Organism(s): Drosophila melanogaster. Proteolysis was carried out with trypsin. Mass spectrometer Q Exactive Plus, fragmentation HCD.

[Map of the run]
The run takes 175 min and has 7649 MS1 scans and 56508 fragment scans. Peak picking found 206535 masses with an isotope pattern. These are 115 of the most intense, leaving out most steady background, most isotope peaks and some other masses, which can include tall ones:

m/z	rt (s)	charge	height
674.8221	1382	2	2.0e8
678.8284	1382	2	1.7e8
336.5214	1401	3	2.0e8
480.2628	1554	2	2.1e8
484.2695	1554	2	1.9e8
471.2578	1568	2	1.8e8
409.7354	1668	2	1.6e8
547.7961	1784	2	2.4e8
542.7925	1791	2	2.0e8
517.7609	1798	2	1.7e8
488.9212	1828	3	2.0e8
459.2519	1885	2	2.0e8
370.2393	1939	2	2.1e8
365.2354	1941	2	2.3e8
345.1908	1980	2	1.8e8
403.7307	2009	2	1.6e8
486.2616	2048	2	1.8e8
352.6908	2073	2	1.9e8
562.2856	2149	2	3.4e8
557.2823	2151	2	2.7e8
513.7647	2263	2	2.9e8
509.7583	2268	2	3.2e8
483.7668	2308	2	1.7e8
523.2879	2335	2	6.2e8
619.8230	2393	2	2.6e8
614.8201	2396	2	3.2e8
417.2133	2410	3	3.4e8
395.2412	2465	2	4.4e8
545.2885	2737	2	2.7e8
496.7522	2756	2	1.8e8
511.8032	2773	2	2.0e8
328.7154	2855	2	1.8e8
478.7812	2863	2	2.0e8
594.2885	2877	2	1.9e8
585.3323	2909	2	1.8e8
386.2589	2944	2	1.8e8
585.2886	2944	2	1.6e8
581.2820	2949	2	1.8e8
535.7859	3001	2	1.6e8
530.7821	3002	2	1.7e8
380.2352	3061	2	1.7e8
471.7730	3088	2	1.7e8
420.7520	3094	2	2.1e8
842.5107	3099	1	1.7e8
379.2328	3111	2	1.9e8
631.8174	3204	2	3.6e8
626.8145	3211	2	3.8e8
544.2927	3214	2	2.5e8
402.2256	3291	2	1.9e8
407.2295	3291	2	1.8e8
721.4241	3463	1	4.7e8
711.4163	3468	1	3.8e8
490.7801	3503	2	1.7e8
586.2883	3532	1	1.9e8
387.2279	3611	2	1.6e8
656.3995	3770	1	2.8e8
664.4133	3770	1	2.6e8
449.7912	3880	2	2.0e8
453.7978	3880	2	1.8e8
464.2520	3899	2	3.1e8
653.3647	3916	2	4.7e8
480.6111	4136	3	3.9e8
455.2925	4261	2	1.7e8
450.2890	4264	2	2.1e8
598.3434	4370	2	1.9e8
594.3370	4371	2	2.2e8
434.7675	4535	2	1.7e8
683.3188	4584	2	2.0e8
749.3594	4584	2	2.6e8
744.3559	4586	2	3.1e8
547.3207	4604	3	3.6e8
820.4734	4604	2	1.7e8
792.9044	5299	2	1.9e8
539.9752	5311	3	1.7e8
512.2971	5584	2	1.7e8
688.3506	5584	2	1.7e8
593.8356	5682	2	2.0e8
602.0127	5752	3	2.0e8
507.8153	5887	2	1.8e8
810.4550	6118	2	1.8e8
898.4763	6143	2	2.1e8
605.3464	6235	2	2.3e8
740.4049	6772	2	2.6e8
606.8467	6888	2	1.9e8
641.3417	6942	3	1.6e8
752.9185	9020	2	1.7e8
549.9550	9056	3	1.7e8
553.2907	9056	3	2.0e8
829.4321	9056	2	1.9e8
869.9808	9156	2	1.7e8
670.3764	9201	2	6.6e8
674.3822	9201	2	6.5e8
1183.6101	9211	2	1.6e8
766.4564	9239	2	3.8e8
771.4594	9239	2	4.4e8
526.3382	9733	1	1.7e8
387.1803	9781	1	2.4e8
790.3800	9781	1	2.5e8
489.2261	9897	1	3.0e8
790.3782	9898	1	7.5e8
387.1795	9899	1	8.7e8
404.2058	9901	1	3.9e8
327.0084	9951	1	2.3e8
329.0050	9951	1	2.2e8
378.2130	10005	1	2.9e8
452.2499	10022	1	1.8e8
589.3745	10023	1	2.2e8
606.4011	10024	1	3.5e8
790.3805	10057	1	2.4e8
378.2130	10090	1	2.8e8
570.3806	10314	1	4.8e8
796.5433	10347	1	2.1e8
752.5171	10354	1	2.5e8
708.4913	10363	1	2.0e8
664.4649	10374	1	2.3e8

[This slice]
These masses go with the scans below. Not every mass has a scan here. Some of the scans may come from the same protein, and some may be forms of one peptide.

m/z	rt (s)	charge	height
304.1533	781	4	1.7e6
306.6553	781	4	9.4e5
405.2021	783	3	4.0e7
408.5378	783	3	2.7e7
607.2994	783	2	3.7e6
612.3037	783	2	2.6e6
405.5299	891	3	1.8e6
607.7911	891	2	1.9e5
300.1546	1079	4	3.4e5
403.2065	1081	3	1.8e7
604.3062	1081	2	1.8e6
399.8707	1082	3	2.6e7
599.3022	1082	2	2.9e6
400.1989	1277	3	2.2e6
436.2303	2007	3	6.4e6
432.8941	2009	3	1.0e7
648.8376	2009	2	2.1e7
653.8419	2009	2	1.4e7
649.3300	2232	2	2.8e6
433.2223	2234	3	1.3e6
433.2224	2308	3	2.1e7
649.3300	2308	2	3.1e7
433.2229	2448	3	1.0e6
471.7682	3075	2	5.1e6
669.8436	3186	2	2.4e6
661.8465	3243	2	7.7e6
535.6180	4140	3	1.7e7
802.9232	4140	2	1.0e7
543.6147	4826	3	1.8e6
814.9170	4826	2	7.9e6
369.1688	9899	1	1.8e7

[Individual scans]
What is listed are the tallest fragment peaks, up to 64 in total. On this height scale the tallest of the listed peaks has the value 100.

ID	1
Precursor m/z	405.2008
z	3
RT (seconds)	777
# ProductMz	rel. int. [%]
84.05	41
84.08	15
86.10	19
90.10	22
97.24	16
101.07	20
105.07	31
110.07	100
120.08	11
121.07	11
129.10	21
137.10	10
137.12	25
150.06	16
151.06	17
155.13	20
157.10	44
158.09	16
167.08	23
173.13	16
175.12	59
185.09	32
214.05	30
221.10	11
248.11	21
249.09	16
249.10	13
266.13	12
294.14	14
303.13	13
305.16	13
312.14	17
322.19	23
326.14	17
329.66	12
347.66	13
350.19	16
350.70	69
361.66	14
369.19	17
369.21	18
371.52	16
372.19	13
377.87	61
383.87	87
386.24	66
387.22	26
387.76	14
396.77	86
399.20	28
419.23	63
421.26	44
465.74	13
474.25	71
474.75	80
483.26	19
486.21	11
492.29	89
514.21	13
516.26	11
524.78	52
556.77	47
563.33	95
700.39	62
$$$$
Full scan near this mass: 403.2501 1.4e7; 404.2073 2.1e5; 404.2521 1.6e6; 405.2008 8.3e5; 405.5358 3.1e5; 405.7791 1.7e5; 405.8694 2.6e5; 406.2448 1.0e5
Fragment matches:
* 84.05 = imm. Q-NH3
* 101.07 = imm. Q
* 110.07 = imm. H
* 120.08 = imm. F
* 158.09 = y_1-NH3
* 175.12 = y_1
* 185.09 = b_2-CH4SO
* 249.09 = b_2
* 266.13 = internal QH
* 305.16 = y_2-NH3
* 322.19 = y_2
* 326.14 = b_5^2
* 350.70 = y_6^2
* 361.66 = b_6^2
* 371.52 = y_9^3
* 383.87 = precursor-CH4SO^3
* 399.20 = precursor-H2O^3
* 419.23 = y_7^2
* 421.26 = y_3
* 474.75 = y_8-NH3^2
* 483.26 = y_8^2
* 486.21 = a_4
* 492.29 = y_4
* 514.21 = b_4
* 524.78 = y_9-CH4SO^2
* 556.77 = y_9^2
* 563.33 = y_5
* 700.39 = y_6
Peptide candidates:
1) TM[Oxidation]QHHAAVFR	99%
Protein: Succinate dehydrogenase [ubiquinone] flavoprotein subunit, mitochondrial (SdhA, Q94523)

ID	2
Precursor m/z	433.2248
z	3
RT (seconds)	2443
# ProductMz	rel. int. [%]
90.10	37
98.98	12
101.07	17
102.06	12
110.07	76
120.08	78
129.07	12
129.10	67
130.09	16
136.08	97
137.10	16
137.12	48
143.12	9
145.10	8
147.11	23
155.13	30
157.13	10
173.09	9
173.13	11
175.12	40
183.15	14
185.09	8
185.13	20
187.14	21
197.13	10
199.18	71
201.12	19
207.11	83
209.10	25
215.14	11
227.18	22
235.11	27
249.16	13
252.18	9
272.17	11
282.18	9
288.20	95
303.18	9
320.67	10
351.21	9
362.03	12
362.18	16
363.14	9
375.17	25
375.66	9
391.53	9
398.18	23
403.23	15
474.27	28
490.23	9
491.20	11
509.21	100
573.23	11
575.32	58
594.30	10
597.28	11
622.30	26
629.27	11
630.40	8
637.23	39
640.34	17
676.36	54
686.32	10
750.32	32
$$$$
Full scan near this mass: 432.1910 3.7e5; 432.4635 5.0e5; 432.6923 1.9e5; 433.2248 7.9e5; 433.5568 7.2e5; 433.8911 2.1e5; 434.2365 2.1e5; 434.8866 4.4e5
Fragment matches:
* 101.07 = imm. Q
* 110.07 = imm. H
* 175.12 = y_1
* 209.10 = b_2
* 288.20 = y_2
* 362.18 = b_7^2
* 363.14 = b_4-H2O
* 403.23 = y_3
* 474.27 = y_4
* 491.20 = b_5-H2O
* 509.21 = b_5
* 575.32 = y_5
* 594.30 = a_6
* 622.30 = b_6
* 676.36 = y_6
Peptide candidates:
1) HAN[Deamidated]GQITTADLR	75%
2) HANGQ[Deamidated]ITTADLR	15%
Protein: Succinate dehydrogenase [ubiquinone] flavoprotein subunit, mitochondrial (SdhA, Q94523)

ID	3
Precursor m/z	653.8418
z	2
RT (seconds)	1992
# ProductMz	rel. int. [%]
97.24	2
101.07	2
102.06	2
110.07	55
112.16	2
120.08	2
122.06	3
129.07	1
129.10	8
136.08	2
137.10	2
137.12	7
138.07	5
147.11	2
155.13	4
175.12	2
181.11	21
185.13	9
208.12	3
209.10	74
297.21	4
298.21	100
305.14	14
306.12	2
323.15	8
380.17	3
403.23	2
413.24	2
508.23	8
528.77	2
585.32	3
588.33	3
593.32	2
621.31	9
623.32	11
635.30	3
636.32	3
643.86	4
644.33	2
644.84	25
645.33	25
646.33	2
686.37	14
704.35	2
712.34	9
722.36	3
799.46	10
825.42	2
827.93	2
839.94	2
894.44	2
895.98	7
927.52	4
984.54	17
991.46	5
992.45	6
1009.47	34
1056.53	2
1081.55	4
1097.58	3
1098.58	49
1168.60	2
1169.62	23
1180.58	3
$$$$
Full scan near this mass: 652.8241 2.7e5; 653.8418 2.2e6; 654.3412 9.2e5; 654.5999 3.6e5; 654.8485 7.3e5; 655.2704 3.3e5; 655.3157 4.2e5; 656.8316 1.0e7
Fragment matches:
* 101.07 = imm. Q
* 110.07 = imm. H
* 181.11 = a_2
* 185.13 = y_1
* 209.10 = b_2
* 298.21 = y_2
* 305.14 = b_3-H2O
* 306.12 = b_3-NH3
* 323.15 = b_3
* 380.17 = b_4
* 413.24 = y_3
* 508.23 = b_5
* 585.32 = y_5
* 593.32 = a_6
* 621.31 = b_6
* 644.84 = precursor-H2O^2
* 645.33 = precursor-NH3^2
* 686.37 = y_6
* 704.35 = b_7-H2O
* 722.36 = b_7
* 799.46 = y_7
* 894.44 = b_9
* 927.52 = y_8
* 984.54 = y_9
* 991.46 = b_10-H2O
* 992.45 = b_10-NH3
* 1009.47 = b_10
* 1081.55 = y_10-NH3
* 1098.58 = y_10
* 1169.62 = y_11
Peptide candidates:
1) HANGQITTADLR[Label:13C(6)15N(4)]	99%
Protein: Succinate dehydrogenase [ubiquinone] flavoprotein subunit, mitochondrial (SdhA, Q94523)

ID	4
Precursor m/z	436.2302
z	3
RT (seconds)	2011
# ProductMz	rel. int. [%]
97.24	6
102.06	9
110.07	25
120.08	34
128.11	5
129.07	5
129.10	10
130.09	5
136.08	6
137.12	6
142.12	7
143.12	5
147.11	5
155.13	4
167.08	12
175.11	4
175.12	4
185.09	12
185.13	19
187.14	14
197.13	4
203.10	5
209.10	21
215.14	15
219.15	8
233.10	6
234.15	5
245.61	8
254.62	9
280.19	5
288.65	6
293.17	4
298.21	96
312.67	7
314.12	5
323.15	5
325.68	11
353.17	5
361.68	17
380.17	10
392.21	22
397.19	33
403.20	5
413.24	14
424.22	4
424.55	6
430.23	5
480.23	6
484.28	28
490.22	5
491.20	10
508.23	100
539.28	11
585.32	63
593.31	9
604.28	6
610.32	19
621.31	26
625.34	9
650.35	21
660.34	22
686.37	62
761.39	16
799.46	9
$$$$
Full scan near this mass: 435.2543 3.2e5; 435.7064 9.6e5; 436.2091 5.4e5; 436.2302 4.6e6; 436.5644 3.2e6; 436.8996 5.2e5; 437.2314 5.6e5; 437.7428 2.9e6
The same neutral mass as scan 3, in a different charge state and at about the same time. The peaks in common include that scan's b_5, b_6, y_1, y_2, y_3, y_5, y_6 and y_7.
Fragment matches:
* 110.07 = imm. H
* 175.11 = internal TT-CO
* 185.09 = internal TT-H2O
* 185.13 = y_1
* 187.14 = internal IT-CO
* 197.13 = internal IT-H2O
* 203.10 = internal TT
* 209.10 = b_2
* 215.14 = internal IT
* 245.61 = b_5-H2O^2
* 254.62 = b_5^2
* 293.17 = y_5^2
* 298.21 = y_2
* 323.15 = b_3
* 353.17 = b_7-NH3^2
* 361.68 = b_7^2
* 380.17 = b_4
* 403.20 = b_8-H2O^2
* 413.24 = y_3
* 430.23 = precursor-H2O^3
* 480.23 = a_5
* 484.28 = y_4
* 490.22 = b_5-H2O
* 491.20 = b_5-NH3
* 508.23 = b_5
* 585.32 = y_5
* 593.31 = a_6
* 604.28 = b_6-NH3
* 621.31 = b_6
* 686.37 = y_6
* 799.46 = y_7
Peptide candidates:
1) HANGQITTADLR[Label:13C(6)15N(4)]	99%
Protein: Succinate dehydrogenase [ubiquinone] flavoprotein subunit, mitochondrial (SdhA, Q94523)

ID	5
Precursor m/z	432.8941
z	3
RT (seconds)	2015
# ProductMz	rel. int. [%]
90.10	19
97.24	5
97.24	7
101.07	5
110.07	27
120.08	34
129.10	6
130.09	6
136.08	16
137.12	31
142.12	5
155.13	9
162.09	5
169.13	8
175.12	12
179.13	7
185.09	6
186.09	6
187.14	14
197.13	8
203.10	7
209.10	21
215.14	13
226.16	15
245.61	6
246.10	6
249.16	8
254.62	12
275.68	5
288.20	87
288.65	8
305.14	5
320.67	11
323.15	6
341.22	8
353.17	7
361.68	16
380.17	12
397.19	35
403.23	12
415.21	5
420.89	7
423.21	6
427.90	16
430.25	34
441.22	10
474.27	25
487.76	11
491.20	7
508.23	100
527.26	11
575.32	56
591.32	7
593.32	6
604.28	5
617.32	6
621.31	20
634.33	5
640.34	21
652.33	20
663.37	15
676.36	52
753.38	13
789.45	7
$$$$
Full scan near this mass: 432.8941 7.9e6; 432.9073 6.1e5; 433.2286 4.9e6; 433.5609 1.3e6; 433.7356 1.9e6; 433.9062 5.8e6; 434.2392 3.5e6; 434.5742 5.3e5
Against scan 4, this peptide measures about 10.01 Da lighter. The peaks in common include scan 4's b_2, b_3, b_4, b_5, b_5^2, b_6 and b_7^2. Shifted by that mass: that scan's y_1 to 175.12, y_2 to 288.20, y_3 to 403.23, y_4 to 474.27, y_5 to 575.32.
Fragment matches:
* 101.07 = imm. Q
* 110.07 = imm. H
* 175.12 = y_1
* 185.09 = internal TT-H2O
* 186.09 = internal AN
* 187.14 = internal IT-CO
* 197.13 = internal IT-H2O
* 203.10 = internal TT
* 209.10 = b_2
* 215.14 = internal IT
* 245.61 = b_5-H2O^2
* 246.10 = b_5-NH3^2
* 254.62 = b_5^2
* 288.20 = y_2
* 305.14 = b_3-H2O
* 323.15 = b_3
* 353.17 = b_7-NH3^2
* 361.68 = b_7^2
* 380.17 = b_4
* 403.23 = y_3
* 474.27 = y_4
* 491.20 = b_5-NH3
* 508.23 = b_5
* 575.32 = y_5
* 593.32 = a_6
* 604.28 = b_6-NH3
* 621.31 = b_6
* 676.36 = y_6
* 789.45 = y_7
Peptide candidates:
1) HANGQITTADLR	99%
Protein: Succinate dehydrogenase [ubiquinone] flavoprotein subunit, mitochondrial (SdhA, Q94523)

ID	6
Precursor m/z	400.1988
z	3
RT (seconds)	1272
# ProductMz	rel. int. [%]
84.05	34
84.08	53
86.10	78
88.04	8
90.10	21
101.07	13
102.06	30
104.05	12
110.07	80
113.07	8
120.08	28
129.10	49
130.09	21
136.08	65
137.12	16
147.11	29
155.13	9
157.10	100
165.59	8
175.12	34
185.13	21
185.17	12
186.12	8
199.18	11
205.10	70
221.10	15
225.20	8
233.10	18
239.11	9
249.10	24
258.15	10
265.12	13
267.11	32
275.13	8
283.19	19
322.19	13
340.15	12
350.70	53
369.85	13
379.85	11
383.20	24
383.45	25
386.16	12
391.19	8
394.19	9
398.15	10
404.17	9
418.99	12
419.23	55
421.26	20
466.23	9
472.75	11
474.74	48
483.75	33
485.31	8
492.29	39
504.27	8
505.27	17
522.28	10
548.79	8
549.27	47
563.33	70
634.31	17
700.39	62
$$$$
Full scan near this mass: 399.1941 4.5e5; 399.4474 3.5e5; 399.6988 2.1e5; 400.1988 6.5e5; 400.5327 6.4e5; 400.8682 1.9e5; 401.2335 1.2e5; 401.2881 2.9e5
Relative to scan 1, this peptide measures about 15.01 Da lighter. The peaks in common include scan 1's y_1, y_2, y_3, y_4, y_5, y_6, y_6^2 and y_7^2. Moved by the same mass, divided by the ion's charge: scan 1's y_9^2 to 549.27.
Fragment matches:
* 104.05 = imm. M
* 110.07 = imm. H
* 120.08 = imm. F
* 175.12 = y_1
* 205.10 = a_2
* 233.10 = b_2
* 322.19 = y_2
* 350.70 = y_6^2
* 394.19 = precursor-H2O^3
* 398.15 = internal MQ[Deamidated]H
* 404.17 = internal Q[Deamidated]HH
* 419.23 = y_7^2
* 421.26 = y_3
* 483.75 = y_8^2
* 492.29 = y_4
* 549.27 = y_9^2
* 563.33 = y_5
* 700.39 = y_6
Peptide candidates:
1) TMQ[Deamidated]HHAAVFR	99%
Protein: Succinate dehydrogenase [ubiquinone] flavoprotein subunit, mitochondrial (SdhA, Q94523)

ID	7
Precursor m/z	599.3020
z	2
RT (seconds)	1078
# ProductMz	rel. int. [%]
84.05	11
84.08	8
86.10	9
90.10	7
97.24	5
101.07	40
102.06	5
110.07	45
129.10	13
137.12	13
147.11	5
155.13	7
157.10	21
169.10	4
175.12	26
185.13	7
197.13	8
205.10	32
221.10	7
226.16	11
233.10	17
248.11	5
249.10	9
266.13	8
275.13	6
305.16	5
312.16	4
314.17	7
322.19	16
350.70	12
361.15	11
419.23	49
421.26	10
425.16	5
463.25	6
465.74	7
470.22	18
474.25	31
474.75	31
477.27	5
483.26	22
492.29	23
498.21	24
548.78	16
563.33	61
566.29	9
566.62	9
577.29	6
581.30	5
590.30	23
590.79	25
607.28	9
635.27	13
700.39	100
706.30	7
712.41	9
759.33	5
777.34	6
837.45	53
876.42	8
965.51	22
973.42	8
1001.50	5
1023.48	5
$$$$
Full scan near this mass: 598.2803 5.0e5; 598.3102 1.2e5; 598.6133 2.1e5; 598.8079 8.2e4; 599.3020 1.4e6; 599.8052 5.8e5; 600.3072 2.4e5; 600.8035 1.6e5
Relative to scan 6, the neutral mass is about 0.99 Da lighter. The peaks in common include that scan's y_1, y_2, y_3, y_4, y_5, y_6, y_6^2 and y_7^2. Moved by the same mass, divided by the ion's charge: scan 6's y_8^2 to 483.26, y_9^2 to 548.78.
Fragment matches:
* 84.05 = imm. Q-NH3
* 101.07 = imm. Q
* 110.07 = imm. H
* 175.12 = y_1
* 205.10 = a_2
* 233.10 = b_2
* 266.13 = internal QH
* 275.13 = internal HH
* 305.16 = y_2-NH3
* 322.19 = y_2
* 350.70 = y_6^2
* 361.15 = b_3
* 419.23 = y_7^2
* 421.26 = y_3
* 470.22 = a_4
* 474.75 = y_8-NH3^2
* 483.26 = y_8^2
* 492.29 = y_4
* 498.21 = b_4
* 548.78 = y_9^2
* 563.33 = y_5
* 590.30 = precursor-H2O^2
* 590.79 = precursor-NH3^2
* 607.28 = a_5
* 635.27 = b_5
* 700.39 = y_6
* 706.30 = b_6
* 759.33 = b_7-H2O
* 777.34 = b_7
* 837.45 = y_7
* 876.42 = b_8
* 965.51 = y_8
* 1023.48 = b_9
Peptide candidates:
1) TMQHHAAVFR	99%
Protein: Succinate dehydrogenase [ubiquinone] flavoprotein subunit, mitochondrial (SdhA, Q94523)

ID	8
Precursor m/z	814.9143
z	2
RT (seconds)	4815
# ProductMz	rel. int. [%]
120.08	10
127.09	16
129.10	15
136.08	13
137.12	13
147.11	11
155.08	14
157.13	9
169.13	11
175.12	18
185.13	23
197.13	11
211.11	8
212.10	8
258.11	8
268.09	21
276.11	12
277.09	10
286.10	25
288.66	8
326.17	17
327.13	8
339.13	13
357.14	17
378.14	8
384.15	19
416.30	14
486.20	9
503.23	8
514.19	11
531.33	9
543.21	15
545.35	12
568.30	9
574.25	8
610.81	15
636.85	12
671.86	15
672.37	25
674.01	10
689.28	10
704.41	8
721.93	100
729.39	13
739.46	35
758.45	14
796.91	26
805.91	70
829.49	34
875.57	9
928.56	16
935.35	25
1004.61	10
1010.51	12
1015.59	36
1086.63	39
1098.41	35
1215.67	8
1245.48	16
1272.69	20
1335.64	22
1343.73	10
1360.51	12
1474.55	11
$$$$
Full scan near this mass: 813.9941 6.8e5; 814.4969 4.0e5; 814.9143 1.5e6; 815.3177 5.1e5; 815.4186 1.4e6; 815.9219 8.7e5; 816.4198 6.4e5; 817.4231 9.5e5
Fragment matches:
* 175.12 = y_1
* 258.11 = a_2
* 268.09 = b_2-H2O
* 286.10 = b_2
* 339.13 = b_3-H2O
* 357.14 = b_3
* 416.30 = y_3
* 531.33 = y_4
* 543.21 = b_5
* 636.85 = y_12^2
* 672.37 = y_13^2
* 729.39 = y_14^2
* 758.45 = y_6
* 805.91 = precursor-H2O^2
* 829.49 = y_7
* 928.56 = y_8
* 1015.59 = y_9
* 1086.63 = y_10
* 1215.67 = y_11
* 1272.69 = y_12
* 1343.73 = y_13
Peptide candidates:
1) [Acetyl]-ENAGEASVANLDKLR	85%
Protein: Succinate dehydrogenase [ubiquinone] flavoprotein subunit, mitochondrial (SdhA, Q94523)

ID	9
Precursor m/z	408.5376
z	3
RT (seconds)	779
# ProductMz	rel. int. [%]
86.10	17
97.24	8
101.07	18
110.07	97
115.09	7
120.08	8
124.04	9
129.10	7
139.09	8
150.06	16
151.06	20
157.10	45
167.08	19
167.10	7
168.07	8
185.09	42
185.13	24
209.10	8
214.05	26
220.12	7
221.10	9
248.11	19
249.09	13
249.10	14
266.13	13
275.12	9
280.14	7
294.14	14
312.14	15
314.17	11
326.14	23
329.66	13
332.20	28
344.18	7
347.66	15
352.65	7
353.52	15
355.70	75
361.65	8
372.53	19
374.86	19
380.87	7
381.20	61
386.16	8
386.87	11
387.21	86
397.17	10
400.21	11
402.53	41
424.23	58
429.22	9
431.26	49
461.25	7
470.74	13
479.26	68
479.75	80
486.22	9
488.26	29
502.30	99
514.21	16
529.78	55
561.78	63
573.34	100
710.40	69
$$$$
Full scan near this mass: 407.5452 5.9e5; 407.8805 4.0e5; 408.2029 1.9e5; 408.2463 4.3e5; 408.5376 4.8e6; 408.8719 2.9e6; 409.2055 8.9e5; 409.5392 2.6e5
Compared with scan 1, this peptide measures about 10.01 Da heavier. Recurring here: that scan's b_2, b_4, b_5^2 and b_6^2. Shifted by that mass: scan 1's y_1 to 185.13, y_2 to 332.20, y_3 to 431.26, y_4 to 502.30, y_5 to 573.34.
Fragment matches:
* 101.07 = imm. Q
* 110.07 = imm. H
* 120.08 = imm. F
* 185.09 = b_2-CH4SO
* 185.13 = y_1
* 209.10 = internal HA
* 249.09 = b_2
* 266.13 = internal QH
* 275.12 = internal HH
* 280.14 = internal HAA
* 326.14 = b_5^2
* 332.20 = y_2
* 352.65 = b_6-H2O^2
* 355.70 = y_6^2
* 361.65 = b_6^2
* 374.86 = y_9^3
* 387.21 = precursor-CH4SO^3
* 397.17 = b_7^2
* 402.53 = precursor-H2O^3
* 424.23 = y_7^2
* 431.26 = y_3
* 479.75 = y_8-NH3^2
* 486.22 = a_4
* 488.26 = y_8^2
* 502.30 = y_4
* 514.21 = b_4
* 529.78 = y_9-CH4SO^2
* 561.78 = y_9^2
* 573.34 = y_5
* 710.40 = y_6
Peptide candidates:
1) TM[Oxidation]QHHAAVFR[Label:13C(6)15N(4)]	99%
Protein: Succinate dehydrogenase [ubiquinone] flavoprotein subunit, mitochondrial (SdhA, Q94523)

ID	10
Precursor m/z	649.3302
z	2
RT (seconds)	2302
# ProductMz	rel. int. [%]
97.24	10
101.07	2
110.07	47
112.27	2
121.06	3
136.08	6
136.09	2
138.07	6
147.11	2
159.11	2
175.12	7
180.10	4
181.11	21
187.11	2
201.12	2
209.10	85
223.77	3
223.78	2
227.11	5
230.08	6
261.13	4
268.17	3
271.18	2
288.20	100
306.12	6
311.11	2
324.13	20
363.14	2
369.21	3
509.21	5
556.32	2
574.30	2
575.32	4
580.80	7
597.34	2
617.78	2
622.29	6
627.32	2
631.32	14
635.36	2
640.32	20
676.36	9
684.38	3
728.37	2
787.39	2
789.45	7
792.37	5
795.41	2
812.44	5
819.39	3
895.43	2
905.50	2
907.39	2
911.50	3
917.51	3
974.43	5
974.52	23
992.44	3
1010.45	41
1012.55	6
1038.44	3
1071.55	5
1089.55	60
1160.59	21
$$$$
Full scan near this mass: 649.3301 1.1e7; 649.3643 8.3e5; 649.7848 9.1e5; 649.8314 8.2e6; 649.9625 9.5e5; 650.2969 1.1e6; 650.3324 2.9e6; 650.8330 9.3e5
Relative to scan 5, this peptide measures about 0.99 Da heavier. The peaks in common include scan 5's b_2, y_1, y_2, y_5, y_6 and y_7. Moved by the same mass: that scan's b_3 to 324.13, b_5 to 509.21, b_6 to 622.29.
Fragment matches:
* 101.07 = imm. Q
* 110.07 = imm. H
* 175.12 = y_1
* 181.11 = a_2
* 209.10 = b_2
* 271.18 = y_2-NH3
* 288.20 = y_2
* 306.12 = b_3-H2O
* 324.13 = b_3
* 363.14 = b_4-H2O
* 509.21 = b_5
* 575.32 = y_5
* 580.80 = y_11^2
* 622.29 = b_6
* 640.32 = precursor-H2O^2
* 676.36 = y_6
* 789.45 = y_7
* 895.43 = b_9
* 917.51 = y_8
* 974.52 = y_9
* 992.44 = b_10-H2O
* 1010.45 = b_10
* 1071.55 = y_10-H2O
* 1089.55 = y_10
* 1160.59 = y_11
Peptide candidates:
1) HAN[Deamidated]GQITTADLR	99%
Protein: Succinate dehydrogenase [ubiquinone] flavoprotein subunit, mitochondrial (SdhA, Q94523)

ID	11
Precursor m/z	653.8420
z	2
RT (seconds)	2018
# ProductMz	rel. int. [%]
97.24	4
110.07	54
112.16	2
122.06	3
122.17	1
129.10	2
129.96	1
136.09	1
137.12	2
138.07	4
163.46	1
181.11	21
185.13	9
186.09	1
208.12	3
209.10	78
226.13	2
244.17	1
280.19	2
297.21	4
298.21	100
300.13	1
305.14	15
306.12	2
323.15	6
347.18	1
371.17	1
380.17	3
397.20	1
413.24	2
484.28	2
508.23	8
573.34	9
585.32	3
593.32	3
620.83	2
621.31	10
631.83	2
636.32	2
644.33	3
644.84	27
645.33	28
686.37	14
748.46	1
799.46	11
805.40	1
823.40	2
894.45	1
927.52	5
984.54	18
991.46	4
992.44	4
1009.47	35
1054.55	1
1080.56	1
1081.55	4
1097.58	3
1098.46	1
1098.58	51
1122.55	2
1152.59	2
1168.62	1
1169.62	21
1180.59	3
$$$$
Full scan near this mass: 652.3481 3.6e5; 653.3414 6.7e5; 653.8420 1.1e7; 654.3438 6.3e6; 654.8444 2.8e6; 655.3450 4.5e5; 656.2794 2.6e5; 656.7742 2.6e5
The same precursor as scan 3 and at about the same time. The peaks in common include that scan's y_3, y_5, y_6, y_7, y_8, y_9, y_10 and y_11.
Fragment matches:
* 110.07 = imm. H
* 181.11 = a_2
* 185.13 = y_1
* 186.09 = internal AN
* 209.10 = b_2
* 298.21 = y_2
* 300.13 = internal NGQ
* 305.14 = b_3-H2O
* 306.12 = b_3-NH3
* 323.15 = b_3
* 371.17 = internal ANGQ
* 380.17 = b_4
* 413.24 = y_3
* 484.28 = y_4
* 508.23 = b_5
* 585.32 = y_5
* 593.32 = a_6
* 621.31 = b_6
* 644.84 = precursor-H2O^2
* 645.33 = precursor-NH3^2
* 686.37 = y_6
* 799.46 = y_7
* 805.40 = b_8-H2O
* 823.40 = b_8
* 894.45 = b_9
* 927.52 = y_8
* 984.54 = y_9
* 991.46 = b_10-H2O
* 992.44 = b_10-NH3
* 1009.47 = b_10
* 1081.55 = y_10-NH3
* 1098.58 = y_10
* 1122.55 = b_11
* 1152.59 = y_11-NH3
* 1169.62 = y_11
Peptide candidates:
1) HANGQITTADLR[Label:13C(6)15N(4)]	99%
Protein: Succinate dehydrogenase [ubiquinone] flavoprotein subunit, mitochondrial (SdhA, Q94523)

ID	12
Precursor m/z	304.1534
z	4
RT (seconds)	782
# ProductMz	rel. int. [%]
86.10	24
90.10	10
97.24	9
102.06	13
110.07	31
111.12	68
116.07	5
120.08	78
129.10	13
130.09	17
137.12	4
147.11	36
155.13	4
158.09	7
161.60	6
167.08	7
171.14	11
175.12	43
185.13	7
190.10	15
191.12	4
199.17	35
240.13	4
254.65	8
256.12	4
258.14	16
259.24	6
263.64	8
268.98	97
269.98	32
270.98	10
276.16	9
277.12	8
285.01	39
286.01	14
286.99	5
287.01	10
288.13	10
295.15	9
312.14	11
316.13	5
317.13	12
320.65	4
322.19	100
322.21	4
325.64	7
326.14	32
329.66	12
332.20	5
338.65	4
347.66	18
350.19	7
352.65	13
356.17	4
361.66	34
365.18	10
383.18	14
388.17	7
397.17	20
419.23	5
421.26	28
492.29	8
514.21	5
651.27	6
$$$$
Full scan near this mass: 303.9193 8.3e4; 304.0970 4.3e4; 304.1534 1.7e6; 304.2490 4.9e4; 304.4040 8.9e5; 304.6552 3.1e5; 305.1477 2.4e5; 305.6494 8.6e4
Same neutral mass as scan 1, in a different charge state and at about the same time. The peaks in common include scan 1's b_4, b_5^2, b_6^2, y_1, y_2, y_3, y_4 and y_7^2.
Fragment matches:
* 110.07 = imm. H
* 120.08 = imm. F
* 158.09 = y_1-NH3
* 161.60 = y_2^2
* 175.12 = y_1
* 317.13 = b_5-H2O^2
* 322.19 = y_2
* 326.14 = b_5^2
* 352.65 = b_6-H2O^2
* 361.66 = b_6^2
* 388.17 = b_7-H2O^2
* 397.17 = b_7^2
* 419.23 = y_7^2
* 421.26 = y_3
* 492.29 = y_4
* 514.21 = b_4
* 651.27 = b_5
Peptide candidates:
1) TM[Oxidation]QHHAAVFR	99%
Protein: Succinate dehydrogenase [ubiquinone] flavoprotein subunit, mitochondrial (SdhA, Q94523)

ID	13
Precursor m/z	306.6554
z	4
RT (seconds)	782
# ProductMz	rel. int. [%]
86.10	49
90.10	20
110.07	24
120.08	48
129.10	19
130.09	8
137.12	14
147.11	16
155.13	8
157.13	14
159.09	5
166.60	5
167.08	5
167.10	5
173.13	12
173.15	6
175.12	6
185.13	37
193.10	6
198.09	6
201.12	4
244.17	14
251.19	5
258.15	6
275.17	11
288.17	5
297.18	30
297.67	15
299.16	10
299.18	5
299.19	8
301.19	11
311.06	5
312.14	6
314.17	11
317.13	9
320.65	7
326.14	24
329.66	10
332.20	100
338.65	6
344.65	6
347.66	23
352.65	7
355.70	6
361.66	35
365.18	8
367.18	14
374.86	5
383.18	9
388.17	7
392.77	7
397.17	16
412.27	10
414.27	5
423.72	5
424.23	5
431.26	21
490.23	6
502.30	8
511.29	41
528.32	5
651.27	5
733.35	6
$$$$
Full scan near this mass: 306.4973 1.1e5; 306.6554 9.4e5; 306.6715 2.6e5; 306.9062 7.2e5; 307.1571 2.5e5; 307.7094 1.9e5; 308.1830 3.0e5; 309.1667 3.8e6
Same neutral mass as scan 9, at another charge and at about the same time. Recurring here: scan 9's b_7^2, y_1, y_2, y_3, y_4, y_6^2, y_7^2 and y_9^3.
Fragment matches:
* 110.07 = imm. H
* 120.08 = imm. F
* 166.60 = y_2^2
* 185.13 = y_1
* 317.13 = b_5-H2O^2
* 326.14 = b_5^2
* 332.20 = y_2
* 352.65 = b_6-H2O^2
* 355.70 = y_6^2
* 361.66 = b_6^2
* 374.86 = y_9^3
* 388.17 = b_7-H2O^2
* 397.17 = b_7^2
* 424.23 = y_7^2
* 431.26 = y_3
* 502.30 = y_4
* 651.27 = b_5
Peptide candidates:
1) TM[Oxidation]QHHAAVFR[Label:13C(6)15N(4)]	99%
Protein: Succinate dehydrogenase [ubiquinone] flavoprotein subunit, mitochondrial (SdhA, Q94523)

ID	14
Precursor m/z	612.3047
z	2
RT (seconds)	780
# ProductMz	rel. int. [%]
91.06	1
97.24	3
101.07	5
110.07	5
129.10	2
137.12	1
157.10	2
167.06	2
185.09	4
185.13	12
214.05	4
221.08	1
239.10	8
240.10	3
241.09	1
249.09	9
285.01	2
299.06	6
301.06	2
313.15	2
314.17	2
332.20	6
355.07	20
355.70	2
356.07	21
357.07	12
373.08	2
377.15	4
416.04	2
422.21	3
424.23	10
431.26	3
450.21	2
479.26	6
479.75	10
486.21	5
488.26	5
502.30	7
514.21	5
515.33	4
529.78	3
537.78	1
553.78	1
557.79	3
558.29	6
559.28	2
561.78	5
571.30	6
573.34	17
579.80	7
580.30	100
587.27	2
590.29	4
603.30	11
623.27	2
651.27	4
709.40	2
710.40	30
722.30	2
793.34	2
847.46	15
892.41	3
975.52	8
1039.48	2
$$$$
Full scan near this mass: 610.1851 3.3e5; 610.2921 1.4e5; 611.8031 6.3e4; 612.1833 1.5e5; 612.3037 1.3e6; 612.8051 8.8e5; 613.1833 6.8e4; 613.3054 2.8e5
Same neutral mass as scan 13, in a different charge state and at about the same time. Shared peaks include scan 13's b_5, y_1, y_2, y_3, y_4, y_6^2 and y_7^2.
Fragment matches:
* 101.07 = imm. Q
* 110.07 = imm. H
* 185.09 = b_2-CH4SO
* 185.13 = y_1
* 249.09 = b_2
* 313.15 = b_3-CH4SO
* 332.20 = y_2
* 355.70 = y_6^2
* 377.15 = b_3
* 424.23 = y_7^2
* 431.26 = y_3
* 450.21 = b_4-CH4SO
* 479.75 = y_8-NH3^2
* 486.21 = a_4
* 488.26 = y_8^2
* 502.30 = y_4
* 514.21 = b_4
* 529.78 = y_9-CH4SO^2
* 561.78 = y_9^2
* 573.34 = y_5
* 580.30 = precursor-CH4SO^2
* 587.27 = b_5-CH4SO
* 603.30 = precursor-H2O^2
* 623.27 = a_5
* 651.27 = b_5
* 710.40 = y_6
* 722.30 = b_6
* 793.34 = b_7
* 847.46 = y_7
* 892.41 = b_8
* 975.52 = y_8
* 1039.48 = b_9
Peptide candidates:
1) TM[Oxidation]QHHAAVFR[Label:13C(6)15N(4)]	99%
Protein: Succinate dehydrogenase [ubiquinone] flavoprotein subunit, mitochondrial (SdhA, Q94523)

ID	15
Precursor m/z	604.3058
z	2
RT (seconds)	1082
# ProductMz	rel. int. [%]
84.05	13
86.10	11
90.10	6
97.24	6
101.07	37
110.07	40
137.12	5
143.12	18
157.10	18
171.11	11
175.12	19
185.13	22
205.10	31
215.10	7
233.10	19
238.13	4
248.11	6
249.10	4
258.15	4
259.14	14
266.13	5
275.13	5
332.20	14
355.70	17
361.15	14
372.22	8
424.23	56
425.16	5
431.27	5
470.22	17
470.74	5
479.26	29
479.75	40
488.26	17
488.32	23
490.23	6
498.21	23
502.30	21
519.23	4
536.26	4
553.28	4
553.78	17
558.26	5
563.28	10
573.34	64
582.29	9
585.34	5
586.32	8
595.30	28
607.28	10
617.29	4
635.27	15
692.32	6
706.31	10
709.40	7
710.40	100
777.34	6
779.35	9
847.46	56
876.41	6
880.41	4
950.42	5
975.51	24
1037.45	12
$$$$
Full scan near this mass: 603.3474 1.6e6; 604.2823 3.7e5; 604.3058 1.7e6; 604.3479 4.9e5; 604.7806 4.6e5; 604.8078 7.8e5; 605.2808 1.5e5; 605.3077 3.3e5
Compared with scan 7, the neutral mass is about 10.01 Da heavier. Shared peaks include scan 7's b_2, b_3, b_4, b_5, b_6, b_7 and b_8. Shifted by that mass: that scan's y_1 to 185.13, y_2 to 332.20, y_3 to 431.27, y_4 to 502.30, y_5 to 573.34.
Fragment matches:
* 84.05 = imm. Q-NH3
* 101.07 = imm. Q
* 110.07 = imm. H
* 143.12 = internal AV-CO
* 171.11 = internal AV
* 185.13 = y_1
* 205.10 = a_2
* 233.10 = b_2
* 238.13 = internal QH-CO
* 266.13 = internal QH
* 275.13 = internal HH
* 332.20 = y_2
* 355.70 = y_6^2
* 361.15 = b_3
* 424.23 = y_7^2
* 431.27 = y_3
* 470.22 = a_4
* 479.75 = y_8-NH3^2
* 488.26 = y_8^2
* 498.21 = b_4
* 502.30 = y_4
* 553.78 = y_9^2
* 573.34 = y_5
* 595.30 = precursor-H2O^2
* 607.28 = a_5
* 635.27 = b_5
* 706.31 = b_6
* 710.40 = y_6
* 777.34 = b_7
* 847.46 = y_7
* 876.41 = b_8
* 975.51 = y_8
Peptide candidates:
1) TMQHHAAVFR[Label:13C(6)15N(4)]	99%
Protein: Succinate dehydrogenase [ubiquinone] flavoprotein subunit, mitochondrial (SdhA, Q94523)

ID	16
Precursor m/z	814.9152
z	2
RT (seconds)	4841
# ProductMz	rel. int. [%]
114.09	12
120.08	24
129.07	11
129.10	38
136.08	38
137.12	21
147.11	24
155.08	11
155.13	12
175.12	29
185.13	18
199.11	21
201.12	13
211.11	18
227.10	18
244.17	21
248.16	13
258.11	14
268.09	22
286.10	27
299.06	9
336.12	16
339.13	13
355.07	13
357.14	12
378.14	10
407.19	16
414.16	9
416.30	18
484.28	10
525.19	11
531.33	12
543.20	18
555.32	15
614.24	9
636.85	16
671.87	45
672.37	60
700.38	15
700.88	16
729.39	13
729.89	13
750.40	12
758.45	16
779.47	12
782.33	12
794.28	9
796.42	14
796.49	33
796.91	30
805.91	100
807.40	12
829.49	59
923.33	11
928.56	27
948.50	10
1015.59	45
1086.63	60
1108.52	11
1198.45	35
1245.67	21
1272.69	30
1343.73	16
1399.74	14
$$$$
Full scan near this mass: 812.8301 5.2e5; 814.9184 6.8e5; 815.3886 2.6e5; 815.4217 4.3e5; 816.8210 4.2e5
Same precursor as scan 8 and at about the same time. Recurring here: scan 8's y_8, y_9, y_10, y_12, y_12^2, y_13, y_13^2 and y_14^2.
Fragment matches:
* 129.07 = internal AG
* 175.12 = y_1
* 258.11 = a_2
* 268.09 = b_2-H2O
* 286.10 = b_2
* 339.13 = b_3-H2O
* 357.14 = b_3
* 414.16 = b_4
* 416.30 = y_3
* 525.19 = b_5-H2O
* 531.33 = y_4
* 543.20 = b_5
* 614.24 = b_6
* 636.85 = y_12^2
* 672.37 = y_13^2
* 729.39 = y_14^2
* 729.89 = y_14^2 13C
* 758.45 = y_6
* 782.33 = b_8-H2O
* 805.91 = precursor-H2O^2
* 829.49 = y_7
* 928.56 = y_8
* 1015.59 = y_9
* 1086.63 = y_10
* 1272.69 = y_12
* 1343.73 = y_13
Peptide candidates:
1) [Acetyl]-ENAGEASVANLDKLR	70%
Protein: Succinate dehydrogenase [ubiquinone] flavoprotein subunit, mitochondrial (SdhA, Q94523), if the peptide is right

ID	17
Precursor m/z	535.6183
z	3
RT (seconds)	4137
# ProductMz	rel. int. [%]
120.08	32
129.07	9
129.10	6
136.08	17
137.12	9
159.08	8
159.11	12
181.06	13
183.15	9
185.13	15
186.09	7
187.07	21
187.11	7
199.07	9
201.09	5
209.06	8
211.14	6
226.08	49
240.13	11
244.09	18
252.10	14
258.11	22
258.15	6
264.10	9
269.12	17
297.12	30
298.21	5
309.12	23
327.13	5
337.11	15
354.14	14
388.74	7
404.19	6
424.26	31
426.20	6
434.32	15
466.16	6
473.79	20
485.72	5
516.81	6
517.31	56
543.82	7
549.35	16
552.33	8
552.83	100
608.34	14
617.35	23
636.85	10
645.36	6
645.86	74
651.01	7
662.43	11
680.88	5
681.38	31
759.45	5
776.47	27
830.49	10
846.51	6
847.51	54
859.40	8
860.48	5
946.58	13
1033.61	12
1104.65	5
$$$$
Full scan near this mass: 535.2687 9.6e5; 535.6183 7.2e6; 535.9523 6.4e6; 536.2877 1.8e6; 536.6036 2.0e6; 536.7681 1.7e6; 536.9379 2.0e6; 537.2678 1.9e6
Fragment matches:
* 129.07 = internal AG
* 159.08 = internal AS
* 159.11 = internal SV-CO
* 185.13 = y_1
* 186.09 = internal NA
* 187.07 = internal GE
* 187.11 = internal SV
* 201.09 = internal EA
* 226.08 = b_2-H2O
* 240.13 = internal ASV-H2O
* 244.09 = b_2
* 258.11 = internal AGE
* 258.15 = internal ASV
* 297.12 = b_3-H2O
* 298.21 = y_2
* 354.14 = b_4-H2O
* 388.74 = y_6^2
* 424.26 = y_7^2
* 434.32 = y_3
* 473.79 = y_8^2
* 517.31 = y_9^2
* 543.82 = y_10-H2O^2
* 549.35 = y_4
* 552.83 = y_10^2
* 608.34 = y_11-H2O^2
* 617.35 = y_11^2
* 636.85 = y_12-H2O^2
* 645.86 = y_12^2
* 662.43 = y_5
* 681.38 = y_13^2
* 759.45 = y_6-NH3
* 776.47 = y_6
* 830.49 = y_7-NH3
* 847.51 = y_7
* 946.58 = y_8
* 1033.61 = y_9
* 1104.65 = y_10
Peptide candidates:
1) ENAGEASVANLDK[Label:13C(6)15N(2)]LR[Label:13C(6)15N(4)]	99%
Protein: Succinate dehydrogenase [ubiquinone] flavoprotein subunit, mitochondrial (SdhA, Q94523)

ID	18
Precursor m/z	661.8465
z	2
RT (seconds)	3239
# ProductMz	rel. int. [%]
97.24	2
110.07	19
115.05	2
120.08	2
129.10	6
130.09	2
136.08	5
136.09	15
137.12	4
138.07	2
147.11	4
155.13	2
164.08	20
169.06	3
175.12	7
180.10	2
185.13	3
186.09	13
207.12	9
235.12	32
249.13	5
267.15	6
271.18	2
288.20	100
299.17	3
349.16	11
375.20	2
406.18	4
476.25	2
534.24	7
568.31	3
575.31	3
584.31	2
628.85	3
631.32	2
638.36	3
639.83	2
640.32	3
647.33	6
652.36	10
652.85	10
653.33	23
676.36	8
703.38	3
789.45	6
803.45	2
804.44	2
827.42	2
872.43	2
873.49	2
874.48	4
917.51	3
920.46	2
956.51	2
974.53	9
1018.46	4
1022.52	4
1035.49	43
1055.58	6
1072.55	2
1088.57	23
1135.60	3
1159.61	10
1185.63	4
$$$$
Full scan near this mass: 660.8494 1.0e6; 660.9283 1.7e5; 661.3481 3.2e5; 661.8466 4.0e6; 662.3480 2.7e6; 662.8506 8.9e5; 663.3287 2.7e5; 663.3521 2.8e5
Compared with scan 5, this peptide measures about 26.02 Da heavier. Shared peaks include that scan's y_1, y_2, y_5, y_6 and y_7. Shifted by that mass: scan 5's b_2 to 235.12, b_3 to 349.16, b_4 to 406.18, b_5 to 534.24, b_6 to 647.33.
Fragment matches:
* 110.07 = imm. H
* 136.09 = a_1
* 164.08 = b_1
* 175.12 = y_1
* 186.09 = internal AN
* 207.12 = a_2
* 235.12 = b_2
* 271.18 = y_2-NH3
* 288.20 = y_2
* 299.17 = internal GQI
* 349.16 = b_3
* 406.18 = b_4
* 534.24 = b_5
* 575.31 = y_5
* 647.33 = b_6
* 653.33 = precursor-NH3^2
* 676.36 = y_6
* 789.45 = y_7
* 917.51 = y_8
* 920.46 = b_9
* 956.51 = y_9-H2O
* 974.53 = y_9
* 1018.46 = b_10-NH3
* 1035.49 = b_10
* 1088.57 = y_10
* 1159.61 = y_11
Peptide candidates:
1) [Delta:H(2)C(2)]-HANGQITTADLR	85%
Protein: Succinate dehydrogenase [ubiquinone] flavoprotein subunit, mitochondrial (SdhA, Q94523)

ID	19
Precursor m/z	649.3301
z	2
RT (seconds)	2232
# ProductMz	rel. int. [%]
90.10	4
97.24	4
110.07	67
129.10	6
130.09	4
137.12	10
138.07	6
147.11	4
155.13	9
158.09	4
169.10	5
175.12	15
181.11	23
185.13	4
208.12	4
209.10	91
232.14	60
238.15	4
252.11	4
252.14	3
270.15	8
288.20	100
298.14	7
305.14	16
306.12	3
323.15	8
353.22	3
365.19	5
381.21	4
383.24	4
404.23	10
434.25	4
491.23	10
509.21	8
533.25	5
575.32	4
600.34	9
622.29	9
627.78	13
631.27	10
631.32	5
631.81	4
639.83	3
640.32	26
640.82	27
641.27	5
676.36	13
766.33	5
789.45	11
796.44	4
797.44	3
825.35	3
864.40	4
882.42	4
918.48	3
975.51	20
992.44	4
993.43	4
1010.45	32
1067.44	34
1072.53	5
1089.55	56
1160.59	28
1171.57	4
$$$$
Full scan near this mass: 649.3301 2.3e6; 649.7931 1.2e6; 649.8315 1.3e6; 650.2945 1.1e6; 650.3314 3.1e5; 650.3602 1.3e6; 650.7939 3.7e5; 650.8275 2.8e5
The same precursor as scan 10. A modification may sit on another residue here, which would move the fragments between the two sites. The peaks in common include that scan's b_10, y_1, y_2, y_5, y_6, y_7, y_10 and y_11.
Fragment matches:
* 110.07 = imm. H
* 158.09 = y_1-NH3
* 175.12 = y_1
* 181.11 = a_2
* 209.10 = b_2
* 288.20 = y_2
* 305.14 = b_3-H2O
* 306.12 = b_3-NH3
* 323.15 = b_3
* 509.21 = b_5
* 575.32 = y_5
* 622.29 = b_6
* 640.32 = precursor-H2O^2
* 640.82 = precursor-NH3^2
* 676.36 = y_6
* 789.45 = y_7
* 975.51 = y_9
* 992.44 = b_10-H2O
* 993.43 = b_10-NH3
* 1010.45 = b_10
* 1072.53 = y_10-NH3
* 1089.55 = y_10
* 1160.59 = y_11
Peptide candidates:
1) HANGQ[Deamidated]ITTADLR	98%
Protein: Succinate dehydrogenase [ubiquinone] flavoprotein subunit, mitochondrial (SdhA, Q94523)

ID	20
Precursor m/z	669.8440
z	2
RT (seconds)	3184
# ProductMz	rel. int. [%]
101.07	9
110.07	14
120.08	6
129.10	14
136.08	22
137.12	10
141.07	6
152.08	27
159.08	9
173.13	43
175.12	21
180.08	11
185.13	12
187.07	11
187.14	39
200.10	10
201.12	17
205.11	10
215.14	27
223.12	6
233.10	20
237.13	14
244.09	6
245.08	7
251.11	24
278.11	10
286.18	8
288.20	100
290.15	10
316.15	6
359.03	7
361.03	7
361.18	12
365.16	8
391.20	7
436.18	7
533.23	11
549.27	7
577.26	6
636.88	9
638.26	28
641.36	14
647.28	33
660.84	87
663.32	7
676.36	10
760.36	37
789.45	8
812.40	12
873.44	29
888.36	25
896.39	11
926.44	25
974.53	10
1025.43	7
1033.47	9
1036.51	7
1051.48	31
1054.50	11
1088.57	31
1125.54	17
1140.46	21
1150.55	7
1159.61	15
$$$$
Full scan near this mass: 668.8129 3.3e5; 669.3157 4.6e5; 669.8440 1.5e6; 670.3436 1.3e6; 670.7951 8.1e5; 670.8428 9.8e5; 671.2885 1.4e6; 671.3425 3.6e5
Relative to scan 5, the neutral mass is about 42.01 Da heavier. Shared peaks include scan 5's y_1, y_2, y_6 and y_7. Moved by the same mass: that scan's b_2 to 251.11, b_3 to 365.16, b_6 to 663.32.
Fragment matches:
* 101.07 = imm. Q
* 110.07 = imm. H
* 152.08 = a_1
* 175.12 = y_1
* 180.08 = b_1
* 223.12 = a_2
* 233.10 = b_2-H2O
* 251.11 = b_2
* 288.20 = y_2
* 365.16 = b_3
* 660.84 = precursor-H2O^2
* 663.32 = b_6
* 676.36 = y_6
* 789.45 = y_7
* 974.53 = y_9
* 1033.47 = b_10-H2O
* 1051.48 = b_10
* 1088.57 = y_10
* 1159.61 = y_11
Peptide candidates:
1) [Acetyl]-HANGQITTADLR	85%
Protein: Succinate dehydrogenase [ubiquinone] flavoprotein subunit, mitochondrial (SdhA, Q94523)

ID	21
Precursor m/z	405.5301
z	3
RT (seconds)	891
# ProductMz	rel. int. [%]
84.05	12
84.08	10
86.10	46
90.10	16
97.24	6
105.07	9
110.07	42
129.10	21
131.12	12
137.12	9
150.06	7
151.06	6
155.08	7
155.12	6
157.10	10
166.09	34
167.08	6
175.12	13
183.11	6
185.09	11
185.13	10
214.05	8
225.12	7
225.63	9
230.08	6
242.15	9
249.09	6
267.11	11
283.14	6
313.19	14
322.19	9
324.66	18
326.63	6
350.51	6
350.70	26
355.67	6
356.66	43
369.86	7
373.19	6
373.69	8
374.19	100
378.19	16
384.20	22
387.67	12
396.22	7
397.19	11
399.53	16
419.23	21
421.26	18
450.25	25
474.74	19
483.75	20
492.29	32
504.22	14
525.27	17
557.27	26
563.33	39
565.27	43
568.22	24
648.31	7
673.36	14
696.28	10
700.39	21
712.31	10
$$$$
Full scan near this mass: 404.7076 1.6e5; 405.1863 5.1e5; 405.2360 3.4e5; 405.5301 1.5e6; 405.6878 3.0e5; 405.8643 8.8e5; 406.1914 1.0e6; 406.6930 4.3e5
Relative to scan 12, the neutral mass is about 0.98 Da heavier. Shared peaks include scan 12's y_1, y_2, y_3, y_4 and y_7^2. Shifted by that mass, divided by the ion's charge: scan 12's b_5^2 to 326.63.
Fragment matches:
* 110.07 = imm. H
* 175.12 = y_1
* 185.09 = b_2-CH4SO
* 242.15 = internal AAV
* 249.09 = b_2
* 322.19 = y_2
* 326.63 = b_5^2
* 350.70 = y_6^2
* 384.20 = precursor-CH4SO^3
* 399.53 = precursor-H2O^3
* 419.23 = y_7^2
* 421.26 = y_3
* 483.75 = y_8^2
* 492.29 = y_4
* 525.27 = y_9-CH4SO^2
* 557.27 = y_9^2
* 563.33 = y_5
* 700.39 = y_6
Peptide candidates:
1) TM[Oxidation]Q[Deamidated]HHAAVFR	99%
Protein: Succinate dehydrogenase [ubiquinone] flavoprotein subunit, mitochondrial (SdhA, Q94523)

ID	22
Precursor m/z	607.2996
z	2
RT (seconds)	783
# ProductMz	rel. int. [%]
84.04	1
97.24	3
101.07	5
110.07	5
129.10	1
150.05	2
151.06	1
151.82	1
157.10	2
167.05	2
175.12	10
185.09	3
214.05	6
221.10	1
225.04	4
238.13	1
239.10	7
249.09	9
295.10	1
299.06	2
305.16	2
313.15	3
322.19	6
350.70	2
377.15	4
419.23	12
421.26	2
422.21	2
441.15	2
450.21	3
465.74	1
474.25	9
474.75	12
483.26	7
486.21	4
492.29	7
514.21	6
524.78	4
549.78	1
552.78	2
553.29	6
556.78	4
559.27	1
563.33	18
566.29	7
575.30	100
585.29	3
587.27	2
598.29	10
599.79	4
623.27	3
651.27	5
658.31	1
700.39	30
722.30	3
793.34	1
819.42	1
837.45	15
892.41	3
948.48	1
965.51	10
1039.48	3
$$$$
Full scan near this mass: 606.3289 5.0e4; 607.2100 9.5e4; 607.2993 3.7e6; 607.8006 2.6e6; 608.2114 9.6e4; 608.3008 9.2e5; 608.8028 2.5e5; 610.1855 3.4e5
Same neutral mass as scan 12, in a different charge state and at about the same time. Recurring here: that scan's b_4, b_5, y_1, y_2, y_3, y_4 and y_7^2.
Fragment matches:
* 84.04 = imm. Q-NH3
* 101.07 = imm. Q
* 110.07 = imm. H
* 175.12 = y_1
* 185.09 = b_2-CH4SO
* 249.09 = b_2
* 305.16 = y_2-NH3
* 313.15 = b_3-CH4SO
* 322.19 = y_2
* 350.70 = y_6^2
* 377.15 = b_3
* 419.23 = y_7^2
* 421.26 = y_3
* 450.21 = b_4-CH4SO
* 474.75 = y_8-NH3^2
* 483.26 = y_8^2
* 486.21 = a_4
* 492.29 = y_4
* 514.21 = b_4
* 524.78 = y_9-CH4SO^2
* 556.78 = y_9^2
* 563.33 = y_5
* 575.30 = precursor-CH4SO^2
* 587.27 = b_5-CH4SO
* 598.29 = precursor-H2O^2
* 623.27 = a_5
* 651.27 = b_5
* 658.31 = b_6-CH4SO
* 700.39 = y_6
* 722.30 = b_6
* 793.34 = b_7
* 837.45 = y_7
* 892.41 = b_8
* 948.48 = y_8-NH3
* 965.51 = y_8
* 1039.48 = b_9
Peptide candidates:
1) TM[Oxidation]QHHAAVFR	99%
Protein: Succinate dehydrogenase [ubiquinone] flavoprotein subunit, mitochondrial (SdhA, Q94523)

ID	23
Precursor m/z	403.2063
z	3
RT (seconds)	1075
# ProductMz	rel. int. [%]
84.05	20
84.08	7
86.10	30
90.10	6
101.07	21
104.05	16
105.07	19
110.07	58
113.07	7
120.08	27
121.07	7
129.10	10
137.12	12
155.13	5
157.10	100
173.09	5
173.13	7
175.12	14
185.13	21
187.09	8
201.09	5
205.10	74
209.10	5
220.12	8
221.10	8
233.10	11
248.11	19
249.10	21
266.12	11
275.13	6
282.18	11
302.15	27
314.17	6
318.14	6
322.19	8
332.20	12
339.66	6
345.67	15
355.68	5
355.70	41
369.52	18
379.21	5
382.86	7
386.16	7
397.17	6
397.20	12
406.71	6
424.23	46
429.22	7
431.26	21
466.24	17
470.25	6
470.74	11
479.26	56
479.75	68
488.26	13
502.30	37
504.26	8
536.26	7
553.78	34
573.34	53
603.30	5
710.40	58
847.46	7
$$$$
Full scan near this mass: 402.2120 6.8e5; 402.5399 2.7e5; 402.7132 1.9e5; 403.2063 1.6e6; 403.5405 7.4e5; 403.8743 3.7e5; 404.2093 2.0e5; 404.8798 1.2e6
Same neutral mass as scan 15, at another charge and at about the same time. The peaks in common include scan 15's y_4, y_5, y_6, y_6^2, y_7, y_7^2, y_8^2 and y_9^2.
Fragment matches:
* 84.05 = imm. Q-NH3
* 101.07 = imm. Q
* 104.05 = imm. M
* 110.07 = imm. H
* 120.08 = imm. F
* 185.13 = y_1
* 205.10 = a_2
* 209.10 = internal HA
* 233.10 = b_2
* 266.12 = internal QH
* 275.13 = internal HH
* 318.14 = b_5^2
* 332.20 = y_2
* 355.70 = y_6^2
* 369.52 = y_9^3
* 379.21 = internal HAAV
* 397.17 = internal MQH
* 397.20 = precursor-H2O^3
* 424.23 = y_7^2
* 431.26 = y_3
* 479.75 = y_8-NH3^2
* 488.26 = y_8^2
* 502.30 = y_4
* 553.78 = y_9^2
* 573.34 = y_5
* 710.40 = y_6
* 847.46 = y_7
Peptide candidates:
1) TMQHHAAVFR[Label:13C(6)15N(4)]	99%
Protein: Succinate dehydrogenase [ubiquinone] flavoprotein subunit, mitochondrial (SdhA, Q94523)

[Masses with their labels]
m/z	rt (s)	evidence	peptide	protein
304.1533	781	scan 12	TM[Oxidation]QHHAAVFR	SdhA
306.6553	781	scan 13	TM[Oxidation]QHHAAVFR[Label:13C(6)15N(4)]	SdhA
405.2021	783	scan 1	TM[Oxidation]QHHAAVFR	SdhA
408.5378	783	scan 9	TM[Oxidation]QHHAAVFR[Label:13C(6)15N(4)]	SdhA
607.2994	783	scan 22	TM[Oxidation]QHHAAVFR	SdhA
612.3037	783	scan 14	TM[Oxidation]QHHAAVFR[Label:13C(6)15N(4)]	SdhA
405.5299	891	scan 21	TM[Oxidation]Q[Deamidated]HHAAVFR	SdhA
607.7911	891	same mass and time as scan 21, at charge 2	TM[Oxidation]Q[Deamidated]HHAAVFR	SdhA
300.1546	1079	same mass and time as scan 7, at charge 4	TMQHHAAVFR	SdhA
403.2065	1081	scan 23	TMQHHAAVFR[Label:13C(6)15N(4)]	SdhA
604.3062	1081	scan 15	TMQHHAAVFR[Label:13C(6)15N(4)]	SdhA
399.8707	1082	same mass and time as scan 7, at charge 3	TMQHHAAVFR	SdhA
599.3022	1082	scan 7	TMQHHAAVFR	SdhA
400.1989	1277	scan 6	TMQ[Deamidated]HHAAVFR	SdhA
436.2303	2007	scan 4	HANGQITTADLR[Label:13C(6)15N(4)]	SdhA
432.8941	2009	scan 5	HANGQITTADLR	SdhA
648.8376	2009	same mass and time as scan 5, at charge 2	HANGQITTADLR	SdhA
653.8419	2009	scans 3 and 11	HANGQITTADLR[Label:13C(6)15N(4)]	SdhA
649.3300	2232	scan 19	HANGQ[Deamidated]ITTADLR	SdhA
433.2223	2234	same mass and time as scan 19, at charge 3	HANGQ[Deamidated]ITTADLR	SdhA
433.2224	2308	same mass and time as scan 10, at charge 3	HAN[Deamidated]GQITTADLR	SdhA
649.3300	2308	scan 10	HAN[Deamidated]GQITTADLR	SdhA
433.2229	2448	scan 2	HAN[Deamidated]GQITTADLR (site uncertain)	SdhA
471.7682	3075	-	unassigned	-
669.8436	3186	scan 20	[Acetyl]-HANGQITTADLR	SdhA
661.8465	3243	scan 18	[Delta:H(2)C(2)]-HANGQITTADLR	SdhA
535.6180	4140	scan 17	ENAGEASVANLDK[Label:13C(6)15N(2)]LR[Label:13C(6)15N(4)]	SdhA
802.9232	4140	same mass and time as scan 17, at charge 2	ENAGEASVANLDK[Label:13C(6)15N(2)]LR[Label:13C(6)15N(4)]	SdhA
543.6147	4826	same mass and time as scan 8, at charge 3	[Acetyl]-ENAGEASVANLDKLR	SdhA
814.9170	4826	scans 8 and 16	[Acetyl]-ENAGEASVANLDKLR	SdhA
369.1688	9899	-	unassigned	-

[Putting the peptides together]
- Scans 1, 2, 3, 4, 5, 6, 7, 8, 9, 10, 11, 12, 13, 14, 15, 17, 18, 19, 20, 21, 22 and 23: 3 peptides of Succinate dehydrogenase [ubiquinone] flavoprotein subunit, mitochondrial (SdhA, Q94523). These scans cover residues 484-510 and 516-525 of its 661 residues. Scan 16 may belong here too.